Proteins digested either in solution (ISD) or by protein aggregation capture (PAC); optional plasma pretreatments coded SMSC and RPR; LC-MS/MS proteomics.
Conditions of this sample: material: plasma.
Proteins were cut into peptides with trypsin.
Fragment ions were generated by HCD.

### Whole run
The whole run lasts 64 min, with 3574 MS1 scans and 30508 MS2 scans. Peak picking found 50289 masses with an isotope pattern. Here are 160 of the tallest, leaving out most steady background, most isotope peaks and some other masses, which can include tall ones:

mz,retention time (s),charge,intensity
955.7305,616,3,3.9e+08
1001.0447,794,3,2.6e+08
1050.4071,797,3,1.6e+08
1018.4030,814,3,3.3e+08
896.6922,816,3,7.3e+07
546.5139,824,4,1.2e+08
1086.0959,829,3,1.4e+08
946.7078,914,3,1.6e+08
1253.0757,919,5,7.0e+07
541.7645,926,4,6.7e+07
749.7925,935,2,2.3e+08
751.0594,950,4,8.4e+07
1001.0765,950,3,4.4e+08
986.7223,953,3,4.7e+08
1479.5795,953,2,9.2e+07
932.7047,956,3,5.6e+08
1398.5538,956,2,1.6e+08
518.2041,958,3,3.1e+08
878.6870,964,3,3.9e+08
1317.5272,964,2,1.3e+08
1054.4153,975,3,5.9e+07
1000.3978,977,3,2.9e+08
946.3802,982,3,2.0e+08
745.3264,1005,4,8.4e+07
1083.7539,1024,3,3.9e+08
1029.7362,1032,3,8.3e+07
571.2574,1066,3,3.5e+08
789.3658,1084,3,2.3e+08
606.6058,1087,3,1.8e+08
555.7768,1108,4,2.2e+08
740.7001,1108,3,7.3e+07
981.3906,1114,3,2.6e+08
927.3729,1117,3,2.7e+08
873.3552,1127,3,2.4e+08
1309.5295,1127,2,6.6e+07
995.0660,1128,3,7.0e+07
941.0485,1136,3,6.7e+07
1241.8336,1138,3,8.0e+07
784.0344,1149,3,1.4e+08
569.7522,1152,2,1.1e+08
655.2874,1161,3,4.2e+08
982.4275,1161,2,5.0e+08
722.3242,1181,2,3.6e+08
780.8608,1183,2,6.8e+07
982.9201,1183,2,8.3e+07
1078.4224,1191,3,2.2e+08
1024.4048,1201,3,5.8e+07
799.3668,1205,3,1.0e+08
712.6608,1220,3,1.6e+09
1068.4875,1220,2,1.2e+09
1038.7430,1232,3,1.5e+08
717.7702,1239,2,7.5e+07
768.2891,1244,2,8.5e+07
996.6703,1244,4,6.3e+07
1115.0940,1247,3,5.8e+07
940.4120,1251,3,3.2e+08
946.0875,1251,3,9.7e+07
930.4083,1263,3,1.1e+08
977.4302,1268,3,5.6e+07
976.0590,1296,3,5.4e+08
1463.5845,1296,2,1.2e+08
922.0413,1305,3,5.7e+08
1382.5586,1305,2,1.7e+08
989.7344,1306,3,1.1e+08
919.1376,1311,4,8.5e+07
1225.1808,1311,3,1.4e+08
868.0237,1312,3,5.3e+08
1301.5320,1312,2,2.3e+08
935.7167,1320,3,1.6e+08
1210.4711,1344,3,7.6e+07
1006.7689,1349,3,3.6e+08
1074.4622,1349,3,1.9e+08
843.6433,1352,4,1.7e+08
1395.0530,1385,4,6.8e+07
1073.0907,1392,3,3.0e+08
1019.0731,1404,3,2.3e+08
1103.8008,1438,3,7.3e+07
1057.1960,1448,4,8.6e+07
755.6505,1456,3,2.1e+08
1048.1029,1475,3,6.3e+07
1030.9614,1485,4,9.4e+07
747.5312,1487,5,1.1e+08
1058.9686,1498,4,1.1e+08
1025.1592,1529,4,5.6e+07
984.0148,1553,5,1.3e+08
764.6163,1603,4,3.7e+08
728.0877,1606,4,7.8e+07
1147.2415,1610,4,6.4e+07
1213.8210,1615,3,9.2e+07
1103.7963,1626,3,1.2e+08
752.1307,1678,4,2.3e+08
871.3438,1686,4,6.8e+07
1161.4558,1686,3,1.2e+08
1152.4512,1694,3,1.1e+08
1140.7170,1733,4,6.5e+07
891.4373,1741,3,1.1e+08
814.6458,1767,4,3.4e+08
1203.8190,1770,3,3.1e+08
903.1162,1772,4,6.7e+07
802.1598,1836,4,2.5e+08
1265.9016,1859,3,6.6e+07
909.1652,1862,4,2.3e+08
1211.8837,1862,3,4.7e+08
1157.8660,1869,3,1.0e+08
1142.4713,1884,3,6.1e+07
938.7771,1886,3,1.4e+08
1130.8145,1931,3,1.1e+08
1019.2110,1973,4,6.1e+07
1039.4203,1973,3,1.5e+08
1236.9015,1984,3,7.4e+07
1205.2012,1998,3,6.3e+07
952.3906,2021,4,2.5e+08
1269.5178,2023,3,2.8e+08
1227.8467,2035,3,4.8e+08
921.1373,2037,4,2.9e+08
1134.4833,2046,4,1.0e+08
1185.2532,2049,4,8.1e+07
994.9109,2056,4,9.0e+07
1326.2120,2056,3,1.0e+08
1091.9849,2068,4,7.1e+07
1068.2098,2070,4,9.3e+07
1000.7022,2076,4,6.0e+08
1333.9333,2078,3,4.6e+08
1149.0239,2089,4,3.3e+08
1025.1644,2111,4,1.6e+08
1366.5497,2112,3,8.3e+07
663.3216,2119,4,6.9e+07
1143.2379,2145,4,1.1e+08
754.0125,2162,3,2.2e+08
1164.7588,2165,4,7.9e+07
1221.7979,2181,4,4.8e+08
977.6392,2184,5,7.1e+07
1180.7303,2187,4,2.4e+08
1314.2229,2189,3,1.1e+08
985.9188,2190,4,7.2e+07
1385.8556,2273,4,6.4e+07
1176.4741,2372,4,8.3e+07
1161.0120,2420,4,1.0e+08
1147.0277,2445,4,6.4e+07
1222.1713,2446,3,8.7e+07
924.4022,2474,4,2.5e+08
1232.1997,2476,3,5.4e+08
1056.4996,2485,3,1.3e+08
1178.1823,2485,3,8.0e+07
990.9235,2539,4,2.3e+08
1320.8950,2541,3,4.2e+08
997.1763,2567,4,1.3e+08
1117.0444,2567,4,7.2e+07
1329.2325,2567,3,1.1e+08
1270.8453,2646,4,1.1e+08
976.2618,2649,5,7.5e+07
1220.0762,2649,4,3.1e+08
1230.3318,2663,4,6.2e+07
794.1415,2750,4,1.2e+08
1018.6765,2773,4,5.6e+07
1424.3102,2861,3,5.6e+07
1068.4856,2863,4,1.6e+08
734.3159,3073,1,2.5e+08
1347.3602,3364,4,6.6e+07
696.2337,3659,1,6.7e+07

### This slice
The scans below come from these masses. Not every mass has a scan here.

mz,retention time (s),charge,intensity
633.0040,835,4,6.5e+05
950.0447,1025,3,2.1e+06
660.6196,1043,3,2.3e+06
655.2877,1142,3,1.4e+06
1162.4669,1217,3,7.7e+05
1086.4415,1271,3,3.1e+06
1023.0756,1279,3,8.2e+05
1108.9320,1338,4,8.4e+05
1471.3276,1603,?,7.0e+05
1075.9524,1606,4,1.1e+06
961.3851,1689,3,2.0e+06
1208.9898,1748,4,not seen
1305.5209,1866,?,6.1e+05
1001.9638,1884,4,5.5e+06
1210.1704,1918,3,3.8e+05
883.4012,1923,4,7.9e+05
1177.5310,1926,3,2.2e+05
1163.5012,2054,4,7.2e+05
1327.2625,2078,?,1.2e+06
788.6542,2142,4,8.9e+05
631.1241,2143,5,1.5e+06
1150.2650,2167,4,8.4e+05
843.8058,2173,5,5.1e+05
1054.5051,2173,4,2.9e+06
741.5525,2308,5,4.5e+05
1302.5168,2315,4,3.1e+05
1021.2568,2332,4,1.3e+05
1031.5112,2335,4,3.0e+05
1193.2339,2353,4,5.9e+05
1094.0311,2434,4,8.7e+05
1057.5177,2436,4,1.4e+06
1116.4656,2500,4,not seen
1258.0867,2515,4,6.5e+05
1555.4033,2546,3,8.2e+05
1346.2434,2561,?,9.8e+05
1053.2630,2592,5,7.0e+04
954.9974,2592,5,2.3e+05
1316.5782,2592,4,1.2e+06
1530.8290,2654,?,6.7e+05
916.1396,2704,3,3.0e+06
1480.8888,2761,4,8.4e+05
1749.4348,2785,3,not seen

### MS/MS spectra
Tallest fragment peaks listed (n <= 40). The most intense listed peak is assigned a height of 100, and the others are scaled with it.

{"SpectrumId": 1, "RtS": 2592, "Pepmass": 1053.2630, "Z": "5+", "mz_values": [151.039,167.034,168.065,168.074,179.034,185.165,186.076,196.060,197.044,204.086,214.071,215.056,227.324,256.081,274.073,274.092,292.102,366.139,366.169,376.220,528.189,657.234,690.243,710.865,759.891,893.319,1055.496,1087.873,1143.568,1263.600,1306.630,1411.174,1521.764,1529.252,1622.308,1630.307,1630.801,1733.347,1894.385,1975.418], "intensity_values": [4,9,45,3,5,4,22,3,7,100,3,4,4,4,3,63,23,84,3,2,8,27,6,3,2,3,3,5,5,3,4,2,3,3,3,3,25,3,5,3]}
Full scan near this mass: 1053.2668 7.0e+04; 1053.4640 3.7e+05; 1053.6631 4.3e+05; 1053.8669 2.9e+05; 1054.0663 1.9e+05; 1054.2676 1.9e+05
Explained peaks: none made
Peptide call: not identified

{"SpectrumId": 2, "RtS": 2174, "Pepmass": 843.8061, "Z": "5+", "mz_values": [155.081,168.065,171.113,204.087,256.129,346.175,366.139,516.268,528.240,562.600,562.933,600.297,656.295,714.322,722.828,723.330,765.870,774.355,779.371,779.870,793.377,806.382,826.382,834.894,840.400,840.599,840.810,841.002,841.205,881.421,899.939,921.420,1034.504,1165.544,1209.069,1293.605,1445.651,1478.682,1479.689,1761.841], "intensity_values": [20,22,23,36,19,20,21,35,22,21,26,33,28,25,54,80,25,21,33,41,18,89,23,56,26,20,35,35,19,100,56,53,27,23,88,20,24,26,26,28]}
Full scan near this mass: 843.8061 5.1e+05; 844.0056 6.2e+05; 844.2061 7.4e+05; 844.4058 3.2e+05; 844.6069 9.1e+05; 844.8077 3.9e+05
Explained peaks: 516.27 [y4], 774.36 [y6 +EE], 921.42 [y7 +F], 1034.50 [y8 +I], 1165.54 [y9 +M], 1293.61 [y10 +Q], 1478.68 [y12 +GQ], 1761.84 [y15 +PSV], 881.42 [y15(2+)], 1209.07 [y22(2+)], 806.38 [y22(3+)], 346.18 [b3 +TPF], 722.83 [b14(2+)], 779.37 [b15(2+) +I], 899.94 [b17(2+) +QL], 714.32 [b14-NH3(2+)], 834.89 [b16-NH3(2+)], 171.11 [a2], 840.40 [precursor-NH3(5+)], 155.08 [int. PG], 256.13 [int. PGT], 528.24 [int. PGTSGQ], 723.33 [b14(2+) 13C], 779.87 [b15(2+) 13C], 840.60 [precursor-NH3(5+) 13C], 1479.69 [y12 13C]
Peptide call: TPFVTHPGYDTGNGIQLPGTSGQQPSVGQQMIFEEHGFR [90%]

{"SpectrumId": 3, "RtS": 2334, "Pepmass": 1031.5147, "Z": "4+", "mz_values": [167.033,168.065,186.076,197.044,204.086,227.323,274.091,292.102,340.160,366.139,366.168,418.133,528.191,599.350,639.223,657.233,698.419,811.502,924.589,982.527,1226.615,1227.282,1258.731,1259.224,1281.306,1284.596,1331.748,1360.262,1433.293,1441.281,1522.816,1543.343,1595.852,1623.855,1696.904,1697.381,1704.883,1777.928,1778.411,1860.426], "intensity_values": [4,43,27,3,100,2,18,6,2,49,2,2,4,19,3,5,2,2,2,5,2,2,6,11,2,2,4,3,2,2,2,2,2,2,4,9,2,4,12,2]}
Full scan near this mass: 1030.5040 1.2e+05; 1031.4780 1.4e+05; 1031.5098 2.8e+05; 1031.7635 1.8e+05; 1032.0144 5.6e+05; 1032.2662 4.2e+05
Explained peaks: 599.35 [y5], 698.42 [y6 +V], 811.50 [y7 +L], 924.59 [y8 +I], 168.07 [oxonium HexNAc-2H2O], 186.08 [oxonium HexNAc-H2O], 204.09 [oxonium HexNAc], 366.14 [oxonium HexHexNAc], 528.19 [oxonium Hex2HexNAc], 1258.73 [Y1(2+)], 1331.75 [Y1+Fuc(2+)], 1360.26 [Y2(2+)], 1433.29 [Y2+Fuc(2+)], 1441.28 [Y3(2+)], 340.16 [int. PQN], 1259.22 [Y1(2+) 13C]
Peptide call: VGQLQLSHNLSLVILVPQNLK with an N-glycan of about 1810 Da, composition not settled [90%]

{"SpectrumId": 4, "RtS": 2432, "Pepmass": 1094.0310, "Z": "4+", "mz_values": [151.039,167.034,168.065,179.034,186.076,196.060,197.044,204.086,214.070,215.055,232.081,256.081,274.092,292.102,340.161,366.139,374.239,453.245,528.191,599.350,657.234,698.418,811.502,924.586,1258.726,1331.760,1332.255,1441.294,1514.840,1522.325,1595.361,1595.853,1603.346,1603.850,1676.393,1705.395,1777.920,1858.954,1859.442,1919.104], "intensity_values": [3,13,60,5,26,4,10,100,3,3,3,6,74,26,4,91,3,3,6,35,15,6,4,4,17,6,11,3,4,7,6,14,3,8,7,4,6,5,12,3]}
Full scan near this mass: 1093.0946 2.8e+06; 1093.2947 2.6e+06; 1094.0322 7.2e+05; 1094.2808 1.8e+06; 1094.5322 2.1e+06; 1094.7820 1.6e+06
Explained peaks: 374.24 [y3 +NLK], 599.35 [y5 +PQ], 698.42 [y6 +V], 811.50 [y7 +L], 924.59 [y8 +I], 168.07 [oxonium HexNAc-2H2O], 186.08 [oxonium HexNAc-H2O], 204.09 [oxonium HexNAc], 274.09 [oxonium NeuAc-H2O], 292.10 [oxonium NeuAc], 366.14 [oxonium HexHexNAc], 528.19 [oxonium Hex2HexNAc], 657.23 [oxonium HexHexNAcNeuAc], 1258.73 [Y1(2+)], 1331.76 [Y1+Fuc(2+)], 1441.29 [Y3(2+)], 1522.33 [Y4(2+)], 1603.35 [Y5(2+)], 340.16 [int. PQN], 453.25 [int. PQNL], 1332.26 [Y1+Fuc(2+) 13C], 1603.85 [Y5(2+) 13C]
Peptide call: VGQLQLSHN[+2059.7349]LSLVILVPQNLK [90%]

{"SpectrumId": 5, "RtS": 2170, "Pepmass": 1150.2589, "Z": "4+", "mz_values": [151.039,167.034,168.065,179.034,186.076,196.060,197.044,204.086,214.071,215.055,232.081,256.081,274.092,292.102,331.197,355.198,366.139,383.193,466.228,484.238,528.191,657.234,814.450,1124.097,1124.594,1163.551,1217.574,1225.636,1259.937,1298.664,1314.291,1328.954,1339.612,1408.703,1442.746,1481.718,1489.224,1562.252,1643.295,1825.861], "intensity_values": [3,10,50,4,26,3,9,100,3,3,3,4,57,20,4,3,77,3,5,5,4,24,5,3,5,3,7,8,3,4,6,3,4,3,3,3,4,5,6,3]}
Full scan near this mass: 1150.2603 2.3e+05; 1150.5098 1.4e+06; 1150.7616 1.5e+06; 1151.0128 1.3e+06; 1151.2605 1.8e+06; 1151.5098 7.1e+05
Explained peaks: none made
Peptide call: none found

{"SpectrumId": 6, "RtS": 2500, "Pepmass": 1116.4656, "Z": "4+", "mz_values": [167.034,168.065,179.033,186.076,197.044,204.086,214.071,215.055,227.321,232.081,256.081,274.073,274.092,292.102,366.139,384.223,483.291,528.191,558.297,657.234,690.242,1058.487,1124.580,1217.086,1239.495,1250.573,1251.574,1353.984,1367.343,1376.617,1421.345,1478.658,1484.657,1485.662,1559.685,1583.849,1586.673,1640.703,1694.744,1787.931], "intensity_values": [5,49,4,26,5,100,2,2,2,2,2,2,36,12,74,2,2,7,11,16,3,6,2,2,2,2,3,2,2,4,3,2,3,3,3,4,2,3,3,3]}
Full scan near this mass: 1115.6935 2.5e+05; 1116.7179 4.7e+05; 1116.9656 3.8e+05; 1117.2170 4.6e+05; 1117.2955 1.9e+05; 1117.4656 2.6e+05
Explained peaks: none made
Peptide call: no peptide assigned

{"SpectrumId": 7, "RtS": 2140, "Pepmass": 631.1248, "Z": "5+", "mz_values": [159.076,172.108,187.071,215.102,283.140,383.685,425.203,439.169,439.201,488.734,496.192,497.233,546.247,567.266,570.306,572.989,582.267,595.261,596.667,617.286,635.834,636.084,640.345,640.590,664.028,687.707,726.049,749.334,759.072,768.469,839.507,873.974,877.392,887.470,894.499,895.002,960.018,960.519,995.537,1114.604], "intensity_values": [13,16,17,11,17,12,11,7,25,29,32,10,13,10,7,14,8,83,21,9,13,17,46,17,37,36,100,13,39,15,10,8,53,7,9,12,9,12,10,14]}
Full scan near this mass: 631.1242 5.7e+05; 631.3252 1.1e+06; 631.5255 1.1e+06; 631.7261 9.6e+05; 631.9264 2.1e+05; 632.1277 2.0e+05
Explained peaks: 768.47 [y7], 839.51 [y8 +A], 1114.60 [y11 +SGM], 572.99 [y16(3+)], 894.50 [y17(2+) +A], 596.67 [y17(3+)], 960.02 [y18(2+) +M], 640.35 [y18(3+)], 995.54 [y19(2+) +A], 664.03 [y19(3+)], 687.71 [y20(3+) +A], 726.05 [y21(3+) +D], 759.07 [y22(3+) +V], 439.17 [b3 +DWH], 496.19 [b4 +G], 595.26 [b5 +V], 749.33 [b7 +PG], 877.39 [b8 +Q], 439.20 [b8(2+)], 488.73 [b9(2+) +V], 546.25 [b10(2+) +D], 617.29 [b12(2+) +AA], 567.27 [a5], 159.08 [int. DA-CO], 187.07 [int. DA], 215.10 [int. VD], 283.14 [int. PGQ], 497.23 [int. PGQVD], 895.00 [y17(2+) 13C], 960.52 [y18(2+) 13C]
Peptide call: DWHGVPGQVDAAMAGRIYISGMAPRPSLAK [90%]

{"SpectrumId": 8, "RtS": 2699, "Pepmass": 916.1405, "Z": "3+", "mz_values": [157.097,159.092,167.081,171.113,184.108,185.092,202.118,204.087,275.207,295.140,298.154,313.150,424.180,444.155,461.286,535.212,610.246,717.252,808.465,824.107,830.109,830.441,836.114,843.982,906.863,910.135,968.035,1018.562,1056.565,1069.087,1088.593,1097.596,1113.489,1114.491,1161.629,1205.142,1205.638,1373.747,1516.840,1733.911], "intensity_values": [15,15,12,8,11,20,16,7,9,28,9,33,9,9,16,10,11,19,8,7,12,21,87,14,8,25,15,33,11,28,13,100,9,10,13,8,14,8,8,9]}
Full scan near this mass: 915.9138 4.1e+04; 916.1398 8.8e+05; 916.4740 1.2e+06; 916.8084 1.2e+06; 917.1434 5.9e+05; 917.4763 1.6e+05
Explained peaks: 275.21 [y2 +KK], 461.29 [y3 +W], 1516.84 [y13], 808.47 [y14(2+) +V], 843.98 [y15(2+) +A], 968.04 [y17(2+) +TF], 1018.56 [y18(2+) +T], 1069.09 [y19(2+) +T], 1097.60 [y20(2+) +G], 1161.63 [y21(2+) +Q], 1205.14 [y22(2+) +S], 836.11 [y23(3+) +P], 610.25 [b6], 1088.59 [y20-H2O(2+)], 535.21 [b5-H2O], 1113.49 [b11-H2O], 910.14 [precursor-H2O(3+)], 157.10 [int. PS-CO], 167.08 [int. PS-H2O], 171.11 [int. AV], 185.09 [int. PS], 295.14 [int. PSQ-H2O], 313.15 [int. PSQ], 159.09 [imm W], 1114.49 [b11-H2O 13C], 1205.64 [y22(2+) 13C]
Peptide call: [-17.0265]-QEPSQGTTTFAVTSILRVAAEDWKK [90%]

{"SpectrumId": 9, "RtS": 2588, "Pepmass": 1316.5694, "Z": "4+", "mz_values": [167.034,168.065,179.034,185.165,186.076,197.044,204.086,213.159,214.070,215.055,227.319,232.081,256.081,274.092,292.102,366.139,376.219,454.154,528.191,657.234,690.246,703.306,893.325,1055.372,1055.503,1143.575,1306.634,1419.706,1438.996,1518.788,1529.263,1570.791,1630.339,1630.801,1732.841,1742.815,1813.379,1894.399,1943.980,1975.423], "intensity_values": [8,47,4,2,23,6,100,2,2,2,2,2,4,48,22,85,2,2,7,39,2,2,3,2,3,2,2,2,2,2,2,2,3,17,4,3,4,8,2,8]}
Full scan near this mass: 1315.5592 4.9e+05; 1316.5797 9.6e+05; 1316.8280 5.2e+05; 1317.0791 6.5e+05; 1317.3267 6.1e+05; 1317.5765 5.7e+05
Explained peaks: 376.22 [y4], 213.16 [b2 +IV], 1143.58 [b11], 1306.63 [b12 +Y], 1419.71 [b13 +L], 1518.79 [b14 +V], 185.17 [a2], 168.07 [oxonium HexNAc-2H2O], 186.08 [oxonium HexNAc-H2O], 204.09 [oxonium HexNAc], 274.09 [oxonium NeuAc-H2O], 292.10 [oxonium NeuAc], 366.14 [oxonium HexHexNAc], 528.19 [oxonium Hex2HexNAc], 657.23 [oxonium HexHexNAcNeuAc], 1529.26 [Y0(2+)], 1630.80 [Y1(2+)], 1894.40 [Y4(2+)], 1975.42 [Y5(2+)]
Peptide call: IVLDPSGSM[+15.9949]NIYLVLDGSDSIGASN[+2204.7724]FTGAK via the M+1 peak [90%]

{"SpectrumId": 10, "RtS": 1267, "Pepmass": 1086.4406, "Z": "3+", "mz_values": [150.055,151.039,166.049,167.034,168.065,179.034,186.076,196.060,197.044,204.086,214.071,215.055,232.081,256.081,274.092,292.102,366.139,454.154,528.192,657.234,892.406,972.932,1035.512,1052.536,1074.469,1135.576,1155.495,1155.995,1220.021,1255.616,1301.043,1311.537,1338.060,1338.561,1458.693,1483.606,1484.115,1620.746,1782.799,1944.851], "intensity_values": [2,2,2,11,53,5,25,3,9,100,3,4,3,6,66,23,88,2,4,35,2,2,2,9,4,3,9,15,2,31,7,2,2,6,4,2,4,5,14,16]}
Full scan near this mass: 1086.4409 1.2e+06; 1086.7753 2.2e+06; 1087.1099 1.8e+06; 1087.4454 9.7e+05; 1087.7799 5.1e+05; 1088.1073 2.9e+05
Explained peaks: none made
Peptide call: unassigned

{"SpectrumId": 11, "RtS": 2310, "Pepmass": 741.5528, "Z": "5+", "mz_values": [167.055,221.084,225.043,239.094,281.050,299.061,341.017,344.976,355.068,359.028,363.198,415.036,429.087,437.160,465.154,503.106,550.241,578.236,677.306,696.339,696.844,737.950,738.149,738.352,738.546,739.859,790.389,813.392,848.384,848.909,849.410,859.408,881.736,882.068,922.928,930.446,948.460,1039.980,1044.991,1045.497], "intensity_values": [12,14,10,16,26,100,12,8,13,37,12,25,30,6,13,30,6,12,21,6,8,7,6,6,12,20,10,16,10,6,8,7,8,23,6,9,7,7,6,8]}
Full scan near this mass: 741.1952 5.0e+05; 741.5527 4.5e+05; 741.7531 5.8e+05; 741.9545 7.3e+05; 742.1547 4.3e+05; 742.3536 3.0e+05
Explained peaks: 363.20 [y3 +TSR], 696.34 [y11(2+)], 813.39 [y13(2+) +FS], 848.91 [y14(2+) +A], 930.45 [y15(2+) +Y], 1044.99 [y18(2+) +GAT], 881.74 [y23(3+)], 465.15 [b4], 578.24 [b5 +L], 677.31 [b6 +V], 790.39 [b7 +L], 948.46 [b9 +SA], 922.93 [b18(2+)], 1039.98 [b20(2+) +YA], 859.41 [b8-H2O], 437.16 [a4], 550.24 [a5], 737.95 [precursor-H2O(5+)], 738.15 [precursor-NH3(5+)], 696.84 [y11(2+) 13C], 738.35 [precursor-NH3(5+) 13C], 738.55 [precursor-NH3(5+) 13C2], 849.41 [y14(2+) 13C], 882.07 [y23(3+) 13C], 1045.50 [y18(2+) 13C]
Peptide call: C[+39.9949]SPHLVLSALTSDNHGATYAFSGTHYWRLDTSR [35%]

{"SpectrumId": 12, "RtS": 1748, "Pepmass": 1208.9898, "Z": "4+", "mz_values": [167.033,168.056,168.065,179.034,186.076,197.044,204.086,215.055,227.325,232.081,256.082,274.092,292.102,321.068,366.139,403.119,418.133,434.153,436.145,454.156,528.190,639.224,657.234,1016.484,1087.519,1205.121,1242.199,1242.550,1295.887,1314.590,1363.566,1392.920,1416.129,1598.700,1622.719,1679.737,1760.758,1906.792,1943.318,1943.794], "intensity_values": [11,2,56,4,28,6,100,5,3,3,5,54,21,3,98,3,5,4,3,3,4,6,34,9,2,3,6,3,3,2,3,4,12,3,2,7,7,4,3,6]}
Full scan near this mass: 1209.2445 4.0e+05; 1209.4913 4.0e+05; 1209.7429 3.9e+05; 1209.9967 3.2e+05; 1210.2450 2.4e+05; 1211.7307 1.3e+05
Explained peaks: none made
Peptide call: unassigned

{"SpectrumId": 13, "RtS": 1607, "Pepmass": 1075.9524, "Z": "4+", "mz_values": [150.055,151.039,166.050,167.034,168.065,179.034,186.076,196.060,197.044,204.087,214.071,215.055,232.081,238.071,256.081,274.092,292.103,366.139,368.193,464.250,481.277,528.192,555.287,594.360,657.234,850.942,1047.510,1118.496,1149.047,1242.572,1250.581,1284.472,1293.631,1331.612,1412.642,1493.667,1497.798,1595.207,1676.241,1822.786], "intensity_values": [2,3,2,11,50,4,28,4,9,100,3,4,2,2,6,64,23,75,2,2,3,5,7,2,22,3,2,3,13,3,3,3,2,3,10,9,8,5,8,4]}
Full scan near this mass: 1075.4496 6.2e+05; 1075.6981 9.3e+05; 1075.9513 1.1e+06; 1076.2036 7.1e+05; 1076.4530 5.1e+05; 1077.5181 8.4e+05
Explained peaks: 555.29 [y5], 368.19 [b4], 481.28 [b5 +L], 594.36 [b6 +I], 464.25 [b5-NH3], 168.07 [oxonium HexNAc-2H2O], 186.08 [oxonium HexNAc-H2O], 204.09 [oxonium HexNAc], 274.09 [oxonium NeuAc-H2O], 292.10 [oxonium NeuAc], 366.14 [oxonium HexHexNAc], 528.19 [oxonium Hex2HexNAc], 657.23 [oxonium HexHexNAcNeuAc], 1047.51 [Y0(2+)], 1149.05 [Y1(2+)], 1250.58 [Y2(2+)], 1331.61 [Y3(2+)], 1412.64 [Y4(2+)], 1493.67 [Y5(2+)]
Peptide call: NPVGLIGAEN[+2204.7724]ATGETDPSHSK via the M+2 peak [90%]

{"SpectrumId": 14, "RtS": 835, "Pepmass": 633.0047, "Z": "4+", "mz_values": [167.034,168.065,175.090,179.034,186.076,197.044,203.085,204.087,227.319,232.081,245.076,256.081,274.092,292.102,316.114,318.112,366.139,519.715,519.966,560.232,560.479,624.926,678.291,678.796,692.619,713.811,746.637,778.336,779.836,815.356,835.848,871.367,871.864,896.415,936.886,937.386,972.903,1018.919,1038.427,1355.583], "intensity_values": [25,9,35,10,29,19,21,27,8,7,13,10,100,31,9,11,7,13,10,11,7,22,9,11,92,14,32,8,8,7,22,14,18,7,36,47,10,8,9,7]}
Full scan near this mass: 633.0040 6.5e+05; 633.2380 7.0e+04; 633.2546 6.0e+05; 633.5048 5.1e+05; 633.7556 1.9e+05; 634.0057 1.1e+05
Explained peaks: none made
Peptide call: not identified

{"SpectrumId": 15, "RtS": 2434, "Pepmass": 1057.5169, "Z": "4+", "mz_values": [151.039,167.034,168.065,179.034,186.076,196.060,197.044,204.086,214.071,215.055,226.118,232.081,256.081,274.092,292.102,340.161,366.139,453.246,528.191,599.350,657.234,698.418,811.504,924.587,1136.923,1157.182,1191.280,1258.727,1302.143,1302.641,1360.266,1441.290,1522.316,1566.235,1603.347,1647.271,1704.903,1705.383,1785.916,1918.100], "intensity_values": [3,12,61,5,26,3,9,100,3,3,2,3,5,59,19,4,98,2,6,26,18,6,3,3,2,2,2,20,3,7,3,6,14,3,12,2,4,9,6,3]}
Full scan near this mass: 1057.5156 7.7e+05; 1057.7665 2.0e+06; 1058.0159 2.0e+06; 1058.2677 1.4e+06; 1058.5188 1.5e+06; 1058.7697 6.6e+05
Explained peaks: 599.35 [y5], 698.42 [y6 +V], 811.50 [y7 +L], 924.59 [y8 +I], 168.07 [oxonium HexNAc-2H2O], 186.08 [oxonium HexNAc-H2O], 204.09 [oxonium HexNAc], 274.09 [oxonium NeuAc-H2O], 292.10 [oxonium NeuAc], 366.14 [oxonium HexHexNAc], 528.19 [oxonium Hex2HexNAc], 657.23 [oxonium HexHexNAcNeuAc], 1157.18 [Y0(2+)], 1258.73 [Y1(2+)], 1360.27 [Y2(2+)], 1441.29 [Y3(2+)], 1522.32 [Y4(2+)], 1603.35 [Y5(2+)], 226.12 [int. PQ], 340.16 [int. PQN], 453.25 [int. PQNL]
Peptide call: VGQLQLSHN[+1913.6770]LSLVILVPQNLK [90%]

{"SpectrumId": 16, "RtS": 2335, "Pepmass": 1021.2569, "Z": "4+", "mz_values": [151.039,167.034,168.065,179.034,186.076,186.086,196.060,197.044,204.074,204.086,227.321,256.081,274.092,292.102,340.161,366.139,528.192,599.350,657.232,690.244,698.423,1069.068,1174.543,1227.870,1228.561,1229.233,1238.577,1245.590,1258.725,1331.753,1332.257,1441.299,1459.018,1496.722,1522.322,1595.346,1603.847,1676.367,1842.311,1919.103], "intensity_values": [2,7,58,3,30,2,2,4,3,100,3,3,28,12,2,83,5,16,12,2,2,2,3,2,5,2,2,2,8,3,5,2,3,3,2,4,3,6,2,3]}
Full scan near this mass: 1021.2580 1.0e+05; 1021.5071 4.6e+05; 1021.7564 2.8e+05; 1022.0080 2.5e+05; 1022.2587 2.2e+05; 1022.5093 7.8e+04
Explained peaks: none made
Peptide call: no peptide assigned

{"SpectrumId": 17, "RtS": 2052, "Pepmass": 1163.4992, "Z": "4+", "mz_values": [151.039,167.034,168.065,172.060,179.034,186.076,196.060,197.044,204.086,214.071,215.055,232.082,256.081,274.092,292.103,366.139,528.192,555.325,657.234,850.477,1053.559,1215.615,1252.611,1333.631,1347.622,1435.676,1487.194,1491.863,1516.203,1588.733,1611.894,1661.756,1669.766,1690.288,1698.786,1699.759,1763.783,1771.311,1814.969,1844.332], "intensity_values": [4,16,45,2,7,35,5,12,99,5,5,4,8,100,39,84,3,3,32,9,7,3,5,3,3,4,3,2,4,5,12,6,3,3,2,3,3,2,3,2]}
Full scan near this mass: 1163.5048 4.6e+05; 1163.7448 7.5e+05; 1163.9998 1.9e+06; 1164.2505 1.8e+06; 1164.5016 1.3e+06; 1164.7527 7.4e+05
Explained peaks: none made
Peptide call: unidentified

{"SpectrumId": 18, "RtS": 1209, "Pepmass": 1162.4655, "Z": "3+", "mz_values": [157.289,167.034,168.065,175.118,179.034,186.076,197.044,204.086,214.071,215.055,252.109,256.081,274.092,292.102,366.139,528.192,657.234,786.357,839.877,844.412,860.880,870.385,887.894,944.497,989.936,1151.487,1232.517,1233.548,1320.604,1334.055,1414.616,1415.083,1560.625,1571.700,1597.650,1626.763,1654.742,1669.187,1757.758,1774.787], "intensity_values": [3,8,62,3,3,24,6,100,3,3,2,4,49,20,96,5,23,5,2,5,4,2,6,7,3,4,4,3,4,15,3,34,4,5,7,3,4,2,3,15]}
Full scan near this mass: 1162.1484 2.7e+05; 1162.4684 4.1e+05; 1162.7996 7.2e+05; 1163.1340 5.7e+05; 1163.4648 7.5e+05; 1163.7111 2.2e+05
Explained peaks: 175.12 [y1 +R], 944.50 [y8], 1320.60 [y11 +SC[+57.0215]E], 252.11 [b2 +NH], 168.07 [oxonium HexNAc-2H2O], 186.08 [oxonium HexNAc-H2O], 204.09 [oxonium HexNAc], 274.09 [oxonium NeuAc-H2O], 292.10 [oxonium NeuAc], 366.14 [oxonium HexHexNAc], 528.19 [oxonium Hex2HexNAc], 657.23 [oxonium HexHexNAcNeuAc], 786.36 [Y0(2+)], 887.89 [Y1(2+)], 1151.49 [Y4(2+)], 1232.52 [Y5(2+)], 1571.70 [Y0], 1774.79 [Y1]
Peptide call: N[+1913.6770]HSC[+57.0215]EPC[+57.0215]QTLAVR [90%]

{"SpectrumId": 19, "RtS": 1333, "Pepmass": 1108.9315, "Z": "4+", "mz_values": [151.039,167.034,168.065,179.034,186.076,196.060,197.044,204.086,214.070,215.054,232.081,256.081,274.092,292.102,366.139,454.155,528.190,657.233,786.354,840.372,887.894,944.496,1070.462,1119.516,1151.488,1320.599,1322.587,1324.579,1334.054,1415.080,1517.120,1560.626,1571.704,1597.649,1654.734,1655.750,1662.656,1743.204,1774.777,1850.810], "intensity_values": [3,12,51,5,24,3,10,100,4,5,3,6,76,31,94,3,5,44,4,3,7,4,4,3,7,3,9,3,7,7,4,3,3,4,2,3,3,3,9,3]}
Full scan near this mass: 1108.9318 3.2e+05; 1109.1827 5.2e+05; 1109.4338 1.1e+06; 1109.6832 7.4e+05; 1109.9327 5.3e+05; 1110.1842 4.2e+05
Explained peaks: none made
Peptide call: unknown

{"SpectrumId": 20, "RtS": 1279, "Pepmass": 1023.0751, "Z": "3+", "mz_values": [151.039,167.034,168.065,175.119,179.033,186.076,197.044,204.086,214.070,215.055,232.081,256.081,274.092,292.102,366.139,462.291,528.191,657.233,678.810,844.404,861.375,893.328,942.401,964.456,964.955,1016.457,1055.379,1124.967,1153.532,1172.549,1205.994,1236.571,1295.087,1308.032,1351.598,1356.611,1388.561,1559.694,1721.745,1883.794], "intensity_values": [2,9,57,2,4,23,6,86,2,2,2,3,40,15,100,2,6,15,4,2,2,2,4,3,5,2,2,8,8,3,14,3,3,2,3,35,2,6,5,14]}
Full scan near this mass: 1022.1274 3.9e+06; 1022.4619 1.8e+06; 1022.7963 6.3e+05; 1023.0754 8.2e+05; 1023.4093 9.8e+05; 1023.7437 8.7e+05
Explained peaks: none made
Peptide call: not identified

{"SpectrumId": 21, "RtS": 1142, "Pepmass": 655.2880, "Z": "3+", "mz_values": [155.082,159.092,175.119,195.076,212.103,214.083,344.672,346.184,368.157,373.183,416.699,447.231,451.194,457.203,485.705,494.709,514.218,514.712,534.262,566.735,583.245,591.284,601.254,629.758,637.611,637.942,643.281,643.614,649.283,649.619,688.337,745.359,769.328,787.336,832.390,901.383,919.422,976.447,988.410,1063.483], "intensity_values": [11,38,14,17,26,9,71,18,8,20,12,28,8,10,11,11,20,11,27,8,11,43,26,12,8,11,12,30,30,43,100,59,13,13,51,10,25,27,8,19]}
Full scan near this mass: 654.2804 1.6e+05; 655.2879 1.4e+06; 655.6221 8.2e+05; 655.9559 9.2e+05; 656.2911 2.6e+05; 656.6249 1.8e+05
Explained peaks: 175.12 [y1 +R], 346.18 [y3 +GN], 447.23 [y4 +T], 534.26 [y5 +S], 591.28 [y6 +G], 688.34 [y7 +P], 344.67 [y7(2+)], 745.36 [y8 +G], 373.18 [y8(2+)], 832.39 [y9 +S], 416.70 [y9(2+)], 919.42 [y10 +S], 976.45 [y11 +G], 1063.48 [y12 +S], 212.10 [b2 +NP], 457.20 [b5 +SSA], 601.25 [b7 +GS], 787.34 [b8 +W], 901.38 [b9 +N], 988.41 [b10 +S], 195.08 [b2-NH3], 368.16 [b4-H2O], 583.25 [b7-H2O], 769.33 [b8-H2O], 649.28 [precursor-H2O(3+)], 649.62 [precursor-NH3(3+)], 155.08 [int. GP], 159.09 [imm W]
Peptide call: NPSSAGSWNSGSSGPGSTGNR [90%]; else PNSSAGSWNSGSSGPGSTGNR [5%]
The order of two neighbouring residues is in doubt.

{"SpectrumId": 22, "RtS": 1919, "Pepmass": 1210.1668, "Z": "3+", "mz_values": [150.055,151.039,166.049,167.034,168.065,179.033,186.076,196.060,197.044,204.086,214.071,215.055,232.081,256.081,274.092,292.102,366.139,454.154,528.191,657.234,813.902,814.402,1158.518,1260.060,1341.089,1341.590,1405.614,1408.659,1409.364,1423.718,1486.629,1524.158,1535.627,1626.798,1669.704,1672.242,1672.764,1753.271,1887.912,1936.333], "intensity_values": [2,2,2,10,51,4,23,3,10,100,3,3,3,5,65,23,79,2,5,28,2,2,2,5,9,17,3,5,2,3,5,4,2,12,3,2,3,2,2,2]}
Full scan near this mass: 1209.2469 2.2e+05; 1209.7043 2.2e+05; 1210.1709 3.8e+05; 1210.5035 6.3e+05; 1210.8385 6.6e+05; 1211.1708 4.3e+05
Explained peaks: none made
Peptide call: no peptide assigned

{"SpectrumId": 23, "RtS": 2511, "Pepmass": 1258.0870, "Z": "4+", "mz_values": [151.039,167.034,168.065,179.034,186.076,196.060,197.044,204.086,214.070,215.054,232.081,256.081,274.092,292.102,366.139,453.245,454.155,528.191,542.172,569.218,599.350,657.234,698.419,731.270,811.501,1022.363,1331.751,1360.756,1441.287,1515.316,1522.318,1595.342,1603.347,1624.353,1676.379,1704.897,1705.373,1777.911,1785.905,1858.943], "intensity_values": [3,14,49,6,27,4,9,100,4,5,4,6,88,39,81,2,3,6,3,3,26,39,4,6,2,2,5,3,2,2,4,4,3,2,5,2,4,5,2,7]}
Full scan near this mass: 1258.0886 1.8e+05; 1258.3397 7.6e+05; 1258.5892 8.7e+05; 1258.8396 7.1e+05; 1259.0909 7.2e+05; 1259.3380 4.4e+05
Explained peaks: none made
Peptide call: unidentified

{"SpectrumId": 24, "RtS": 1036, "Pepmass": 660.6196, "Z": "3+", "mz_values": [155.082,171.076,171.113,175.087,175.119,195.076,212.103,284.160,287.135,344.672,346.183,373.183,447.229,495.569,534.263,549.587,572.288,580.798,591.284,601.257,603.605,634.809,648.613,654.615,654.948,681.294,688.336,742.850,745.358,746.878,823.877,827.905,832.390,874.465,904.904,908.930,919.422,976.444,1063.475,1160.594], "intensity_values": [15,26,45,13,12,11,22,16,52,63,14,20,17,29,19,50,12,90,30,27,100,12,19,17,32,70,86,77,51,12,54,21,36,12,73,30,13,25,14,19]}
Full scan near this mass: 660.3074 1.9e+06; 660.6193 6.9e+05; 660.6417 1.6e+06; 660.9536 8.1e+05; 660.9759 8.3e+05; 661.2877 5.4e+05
Against scan 21, the neutral mass is about 15.99 Da heavier. Recurring here: that scan's y7, y7(2+), y8, y8(2+), y9, y10, y11 and y12.
Explained peaks: 175.12 [y1 +R], 346.18 [y3 +GN], 447.23 [y4 +T], 534.26 [y5 +S], 591.28 [y6 +G], 688.34 [y7 +P], 344.67 [y7(2+)], 745.36 [y8 +G], 373.18 [y8(2+)], 832.39 [y9 +S], 919.42 [y10 +S], 976.44 [y11 +G], 1063.48 [y12 +S], 212.10 [b2 +NP], 601.26 [b7], 681.29 [y14-H2O(2+)], 195.08 [b2-NH3], 654.62 [precursor-H2O(3+)], 654.95 [precursor-NH3(3+)], 155.08 [int. GP]
Peptide call: NPSSAGSW[+15.9949]NSGSSGPGSTGNR [70%]

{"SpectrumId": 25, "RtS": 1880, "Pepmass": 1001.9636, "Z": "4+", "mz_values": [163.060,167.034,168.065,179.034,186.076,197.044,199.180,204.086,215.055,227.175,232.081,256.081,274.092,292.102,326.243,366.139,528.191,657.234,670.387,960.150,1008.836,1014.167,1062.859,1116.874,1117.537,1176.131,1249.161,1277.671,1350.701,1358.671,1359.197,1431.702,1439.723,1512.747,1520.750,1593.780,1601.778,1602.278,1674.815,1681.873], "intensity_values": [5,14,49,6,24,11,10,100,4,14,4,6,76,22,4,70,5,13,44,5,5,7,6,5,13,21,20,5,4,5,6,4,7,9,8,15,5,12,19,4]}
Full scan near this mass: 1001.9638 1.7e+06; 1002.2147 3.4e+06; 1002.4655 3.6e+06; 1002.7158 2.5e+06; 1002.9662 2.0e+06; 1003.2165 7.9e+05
Explained peaks: none made
Peptide call: no confident match

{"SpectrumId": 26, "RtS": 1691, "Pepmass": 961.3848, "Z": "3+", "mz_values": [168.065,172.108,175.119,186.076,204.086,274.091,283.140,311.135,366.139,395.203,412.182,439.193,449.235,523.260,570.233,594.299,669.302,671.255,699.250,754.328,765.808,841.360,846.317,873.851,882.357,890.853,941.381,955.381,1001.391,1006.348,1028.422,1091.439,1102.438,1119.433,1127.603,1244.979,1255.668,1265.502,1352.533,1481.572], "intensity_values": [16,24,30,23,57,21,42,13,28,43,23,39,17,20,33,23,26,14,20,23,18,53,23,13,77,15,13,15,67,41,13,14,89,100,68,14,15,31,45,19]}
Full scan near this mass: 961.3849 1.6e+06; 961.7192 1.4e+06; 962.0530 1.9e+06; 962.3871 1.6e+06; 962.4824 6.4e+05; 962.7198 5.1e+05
Explained peaks: 175.12 [y1 +R], 395.20 [y3 +GY], 523.26 [y4 +Q], 594.30 [y5 +A], 754.33 [y6 +C[+57.0215]], 841.36 [y7 +S], 1001.39 [y8 +C[+57.0215]], 1102.44 [y9 +T], 1265.50 [y10 +Y], 1352.53 [y11 +S], 1481.57 [y12 +E], 882.36 [y15(2+) +PGQ], 699.25 [b6], 846.32 [b7 +F], 1006.35 [b8 +C[+57.0215]], 1119.43 [b9 +L], 765.81 [b13(2+)], 890.85 [b15(2+) +SY], 941.38 [b16(2+) +T], 412.18 [y7-H2O(2+)], 873.85 [y15-NH3(2+)], 671.26 [a6], 1091.44 [a9], 955.38 [precursor-H2O(3+)], 283.14 [int. PGQ]
Peptide call: TDGC[+57.0215]QHFC[+57.0215]LPGQESYTC[+57.0215]SC[+57.0215]AQGYR [99%]

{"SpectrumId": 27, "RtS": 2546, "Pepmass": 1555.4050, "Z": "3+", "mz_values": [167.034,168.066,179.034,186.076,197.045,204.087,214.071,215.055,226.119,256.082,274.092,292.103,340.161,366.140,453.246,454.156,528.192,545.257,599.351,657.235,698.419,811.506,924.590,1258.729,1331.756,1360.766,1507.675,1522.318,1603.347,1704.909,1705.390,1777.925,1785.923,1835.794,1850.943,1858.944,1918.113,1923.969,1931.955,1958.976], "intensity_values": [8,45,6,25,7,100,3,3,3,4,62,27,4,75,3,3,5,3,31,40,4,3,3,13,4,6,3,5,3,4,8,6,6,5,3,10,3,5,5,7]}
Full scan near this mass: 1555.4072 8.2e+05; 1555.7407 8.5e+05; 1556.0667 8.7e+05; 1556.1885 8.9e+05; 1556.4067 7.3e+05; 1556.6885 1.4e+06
Explained peaks: 599.35 [y5], 698.42 [y6 +V], 811.51 [y7 +L], 924.59 [y8 +I], 168.07 [oxonium HexNAc-2H2O], 186.08 [oxonium HexNAc-H2O], 204.09 [oxonium HexNAc], 274.09 [oxonium NeuAc-H2O], 292.10 [oxonium NeuAc], 366.14 [oxonium HexHexNAc], 528.19 [oxonium Hex2HexNAc], 657.24 [oxonium HexHexNAcNeuAc], 1258.73 [Y1(2+)], 1331.76 [Y1+Fuc(2+)], 1522.32 [Y4(2+)], 1603.35 [Y5(2+)], 226.12 [int. PQ], 340.16 [int. PQN], 453.25 [int. PQNL]
Peptide call: VGQLQLSHN[+2350.8304]LSLVILVPQNLK [90%]

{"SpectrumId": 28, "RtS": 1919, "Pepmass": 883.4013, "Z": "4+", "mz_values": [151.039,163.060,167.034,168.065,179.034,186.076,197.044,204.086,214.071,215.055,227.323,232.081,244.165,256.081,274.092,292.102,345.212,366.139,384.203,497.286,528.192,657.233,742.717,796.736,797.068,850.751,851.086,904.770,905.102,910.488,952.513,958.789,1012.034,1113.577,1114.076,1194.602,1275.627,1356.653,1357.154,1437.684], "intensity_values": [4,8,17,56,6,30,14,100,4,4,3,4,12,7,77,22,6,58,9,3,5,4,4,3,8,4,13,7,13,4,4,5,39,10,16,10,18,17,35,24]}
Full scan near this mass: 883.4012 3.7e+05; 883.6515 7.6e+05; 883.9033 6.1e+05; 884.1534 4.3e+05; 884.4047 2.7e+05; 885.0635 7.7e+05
Explained peaks: 244.17 [y2 +PK], 345.21 [y3 +T], 384.20 [b3 +VFH], 497.29 [b4 +I], 168.07 [oxonium HexNAc-2H2O], 186.08 [oxonium HexNAc-H2O], 204.09 [oxonium HexNAc], 274.09 [oxonium NeuAc-H2O], 292.10 [oxonium NeuAc], 366.14 [oxonium HexHexNAc], 528.19 [oxonium Hex2HexNAc], 657.23 [oxonium HexHexNAcNeuAc], 742.72 [Y2(3+)], 796.74 [Y3(3+)], 850.75 [Y4(3+)], 904.77 [Y5(3+)], 910.49 [Y0(2+)], 1012.03 [Y1(2+)], 1113.58 [Y2(2+)], 1194.60 [Y3(2+)], 1275.63 [Y4(2+)], 1356.65 [Y5(2+)], 797.07 [Y3(3+) 13C], 851.09 [Y4(3+) 13C], 905.10 [Y5(3+) 13C], 1114.08 [Y2(2+) 13C], 1357.15 [Y5(2+) 13C]
Peptide call: VFHIHN[+1710.5977]ESWVLLTPK [90%]

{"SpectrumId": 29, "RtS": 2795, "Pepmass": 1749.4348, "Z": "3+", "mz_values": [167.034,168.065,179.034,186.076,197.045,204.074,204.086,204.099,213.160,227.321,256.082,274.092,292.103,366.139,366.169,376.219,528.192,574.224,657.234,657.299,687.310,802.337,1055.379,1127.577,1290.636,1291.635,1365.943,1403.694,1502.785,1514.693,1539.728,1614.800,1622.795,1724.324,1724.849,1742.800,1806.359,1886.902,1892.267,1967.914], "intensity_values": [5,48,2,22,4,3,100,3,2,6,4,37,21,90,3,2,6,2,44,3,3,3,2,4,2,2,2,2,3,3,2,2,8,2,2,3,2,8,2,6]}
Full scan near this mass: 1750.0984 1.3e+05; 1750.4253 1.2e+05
Explained peaks: none made
Peptide call: unknown

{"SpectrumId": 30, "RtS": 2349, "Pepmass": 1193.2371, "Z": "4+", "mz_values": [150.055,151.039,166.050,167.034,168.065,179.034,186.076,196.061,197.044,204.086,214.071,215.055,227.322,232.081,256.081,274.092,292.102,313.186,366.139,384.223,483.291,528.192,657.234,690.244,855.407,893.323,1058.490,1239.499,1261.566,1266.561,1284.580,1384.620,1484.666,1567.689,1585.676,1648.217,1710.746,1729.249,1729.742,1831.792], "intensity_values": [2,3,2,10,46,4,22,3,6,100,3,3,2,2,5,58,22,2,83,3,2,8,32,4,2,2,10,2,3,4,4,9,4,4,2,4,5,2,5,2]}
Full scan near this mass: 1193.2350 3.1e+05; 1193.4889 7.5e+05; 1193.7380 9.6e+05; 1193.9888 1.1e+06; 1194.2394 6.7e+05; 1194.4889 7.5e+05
Explained peaks: 855.41 [y7], 313.19 [b3 +ALQ], 384.22 [b4 +A], 483.29 [b5 +V], 1284.58 [b11], 1710.75 [b15], 1266.56 [b11-H2O], 168.07 [oxonium HexNAc-2H2O], 186.08 [oxonium HexNAc-H2O], 204.09 [oxonium HexNAc], 274.09 [oxonium NeuAc-H2O], 292.10 [oxonium NeuAc], 366.14 [oxonium HexHexNAc], 528.19 [oxonium Hex2HexNAc], 657.23 [oxonium HexHexNAcNeuAc], 1384.62 [Y1(2+)], 1648.22 [Y4(2+)], 1729.25 [Y5(2+)], 1729.74 [Y5(2+) 13C]
Peptide call: ALQAVYSM[+15.9949]MSWPDDVPPEGWN[+2204.7724]R [90%]

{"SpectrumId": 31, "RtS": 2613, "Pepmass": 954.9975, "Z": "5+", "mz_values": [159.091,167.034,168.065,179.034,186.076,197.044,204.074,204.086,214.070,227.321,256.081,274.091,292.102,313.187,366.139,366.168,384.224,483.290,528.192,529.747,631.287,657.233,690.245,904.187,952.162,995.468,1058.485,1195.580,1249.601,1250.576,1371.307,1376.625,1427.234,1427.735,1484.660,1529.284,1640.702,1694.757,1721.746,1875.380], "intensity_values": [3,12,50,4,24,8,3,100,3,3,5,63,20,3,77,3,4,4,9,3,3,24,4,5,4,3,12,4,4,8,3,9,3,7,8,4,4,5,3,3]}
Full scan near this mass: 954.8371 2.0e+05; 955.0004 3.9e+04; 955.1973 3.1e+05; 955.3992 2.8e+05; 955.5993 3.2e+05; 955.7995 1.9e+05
Explained peaks: none made
Peptide call: unassigned

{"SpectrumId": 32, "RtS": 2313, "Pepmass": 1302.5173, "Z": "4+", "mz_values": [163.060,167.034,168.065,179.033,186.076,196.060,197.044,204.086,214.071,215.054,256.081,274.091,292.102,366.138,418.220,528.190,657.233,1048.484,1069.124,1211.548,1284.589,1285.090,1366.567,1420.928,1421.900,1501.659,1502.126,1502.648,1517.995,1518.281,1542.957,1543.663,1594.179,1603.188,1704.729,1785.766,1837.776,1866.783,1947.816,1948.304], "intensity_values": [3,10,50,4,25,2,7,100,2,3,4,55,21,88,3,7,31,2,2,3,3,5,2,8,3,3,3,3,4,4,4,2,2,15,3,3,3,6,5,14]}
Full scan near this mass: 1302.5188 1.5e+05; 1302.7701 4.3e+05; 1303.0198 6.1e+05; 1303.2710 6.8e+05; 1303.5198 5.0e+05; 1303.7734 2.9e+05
Explained peaks: none made
Peptide call: no confident match

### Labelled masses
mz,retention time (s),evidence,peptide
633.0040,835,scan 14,unassigned
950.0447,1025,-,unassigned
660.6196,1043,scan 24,NPSSAGSW[+15.9949]NSGSSGPGSTGNR (uncertain)
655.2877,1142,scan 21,NPSSAGSWNSGSSGPGSTGNR
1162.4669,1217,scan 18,N[+1913.6770]HSC[+57.0215]EPC[+57.0215]QTLAVR
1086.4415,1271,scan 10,unassigned
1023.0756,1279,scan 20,unassigned
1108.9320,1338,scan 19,unassigned
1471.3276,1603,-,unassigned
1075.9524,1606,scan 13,NPVGLIGAEN[+2204.7724]ATGETDPSHSK via the M+2 peak
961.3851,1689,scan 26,TDGC[+57.0215]QHFC[+57.0215]LPGQESYTC[+57.0215]SC[+57.0215]AQGYR
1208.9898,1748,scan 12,unassigned
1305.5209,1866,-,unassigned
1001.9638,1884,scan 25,unassigned
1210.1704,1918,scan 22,unassigned
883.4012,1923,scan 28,VFHIHN[+1710.5977]ESWVLLTPK
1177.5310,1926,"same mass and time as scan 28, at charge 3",VFHIHN[+1710.5977]ESWVLLTPK
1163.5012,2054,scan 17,unassigned
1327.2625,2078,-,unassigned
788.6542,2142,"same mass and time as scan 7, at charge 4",DWHGVPGQVDAAMAGRIYISGMAPRPSLAK
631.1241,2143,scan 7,DWHGVPGQVDAAMAGRIYISGMAPRPSLAK
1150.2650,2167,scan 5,unassigned
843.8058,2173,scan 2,TPFVTHPGYDTGNGIQLPGTSGQQPSVGQQMIFEEHGFR
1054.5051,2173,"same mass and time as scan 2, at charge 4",TPFVTHPGYDTGNGIQLPGTSGQQPSVGQQMIFEEHGFR
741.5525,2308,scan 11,C[+39.9949]SPHLVLSALTSDNHGATYAFSGTHYWRLDTSR (only a guess)
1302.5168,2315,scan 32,unassigned
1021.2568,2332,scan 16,unassigned
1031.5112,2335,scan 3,VGQLQLSHNLSLVILVPQNLK plus an N-glycan near 1810 Da; its composition is open
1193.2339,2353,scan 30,ALQAVYSM[+15.9949]MSWPDDVPPEGWN[+2204.7724]R
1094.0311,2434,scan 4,VGQLQLSHN[+2059.7349]LSLVILVPQNLK
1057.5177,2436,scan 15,VGQLQLSHN[+1913.6770]LSLVILVPQNLK
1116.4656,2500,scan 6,unassigned
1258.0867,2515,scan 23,unassigned
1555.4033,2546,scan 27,VGQLQLSHN[+2350.8304]LSLVILVPQNLK
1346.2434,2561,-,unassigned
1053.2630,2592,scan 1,unassigned
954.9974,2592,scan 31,unassigned
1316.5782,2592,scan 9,IVLDPSGSM[+15.9949]NIYLVLDGSDSIGASN[+2204.7724]FTGAK via the M+1 peak
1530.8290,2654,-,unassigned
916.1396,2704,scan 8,[-17.0265]-QEPSQGTTTFAVTSILRVAAEDWKK
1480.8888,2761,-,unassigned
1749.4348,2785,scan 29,unassigned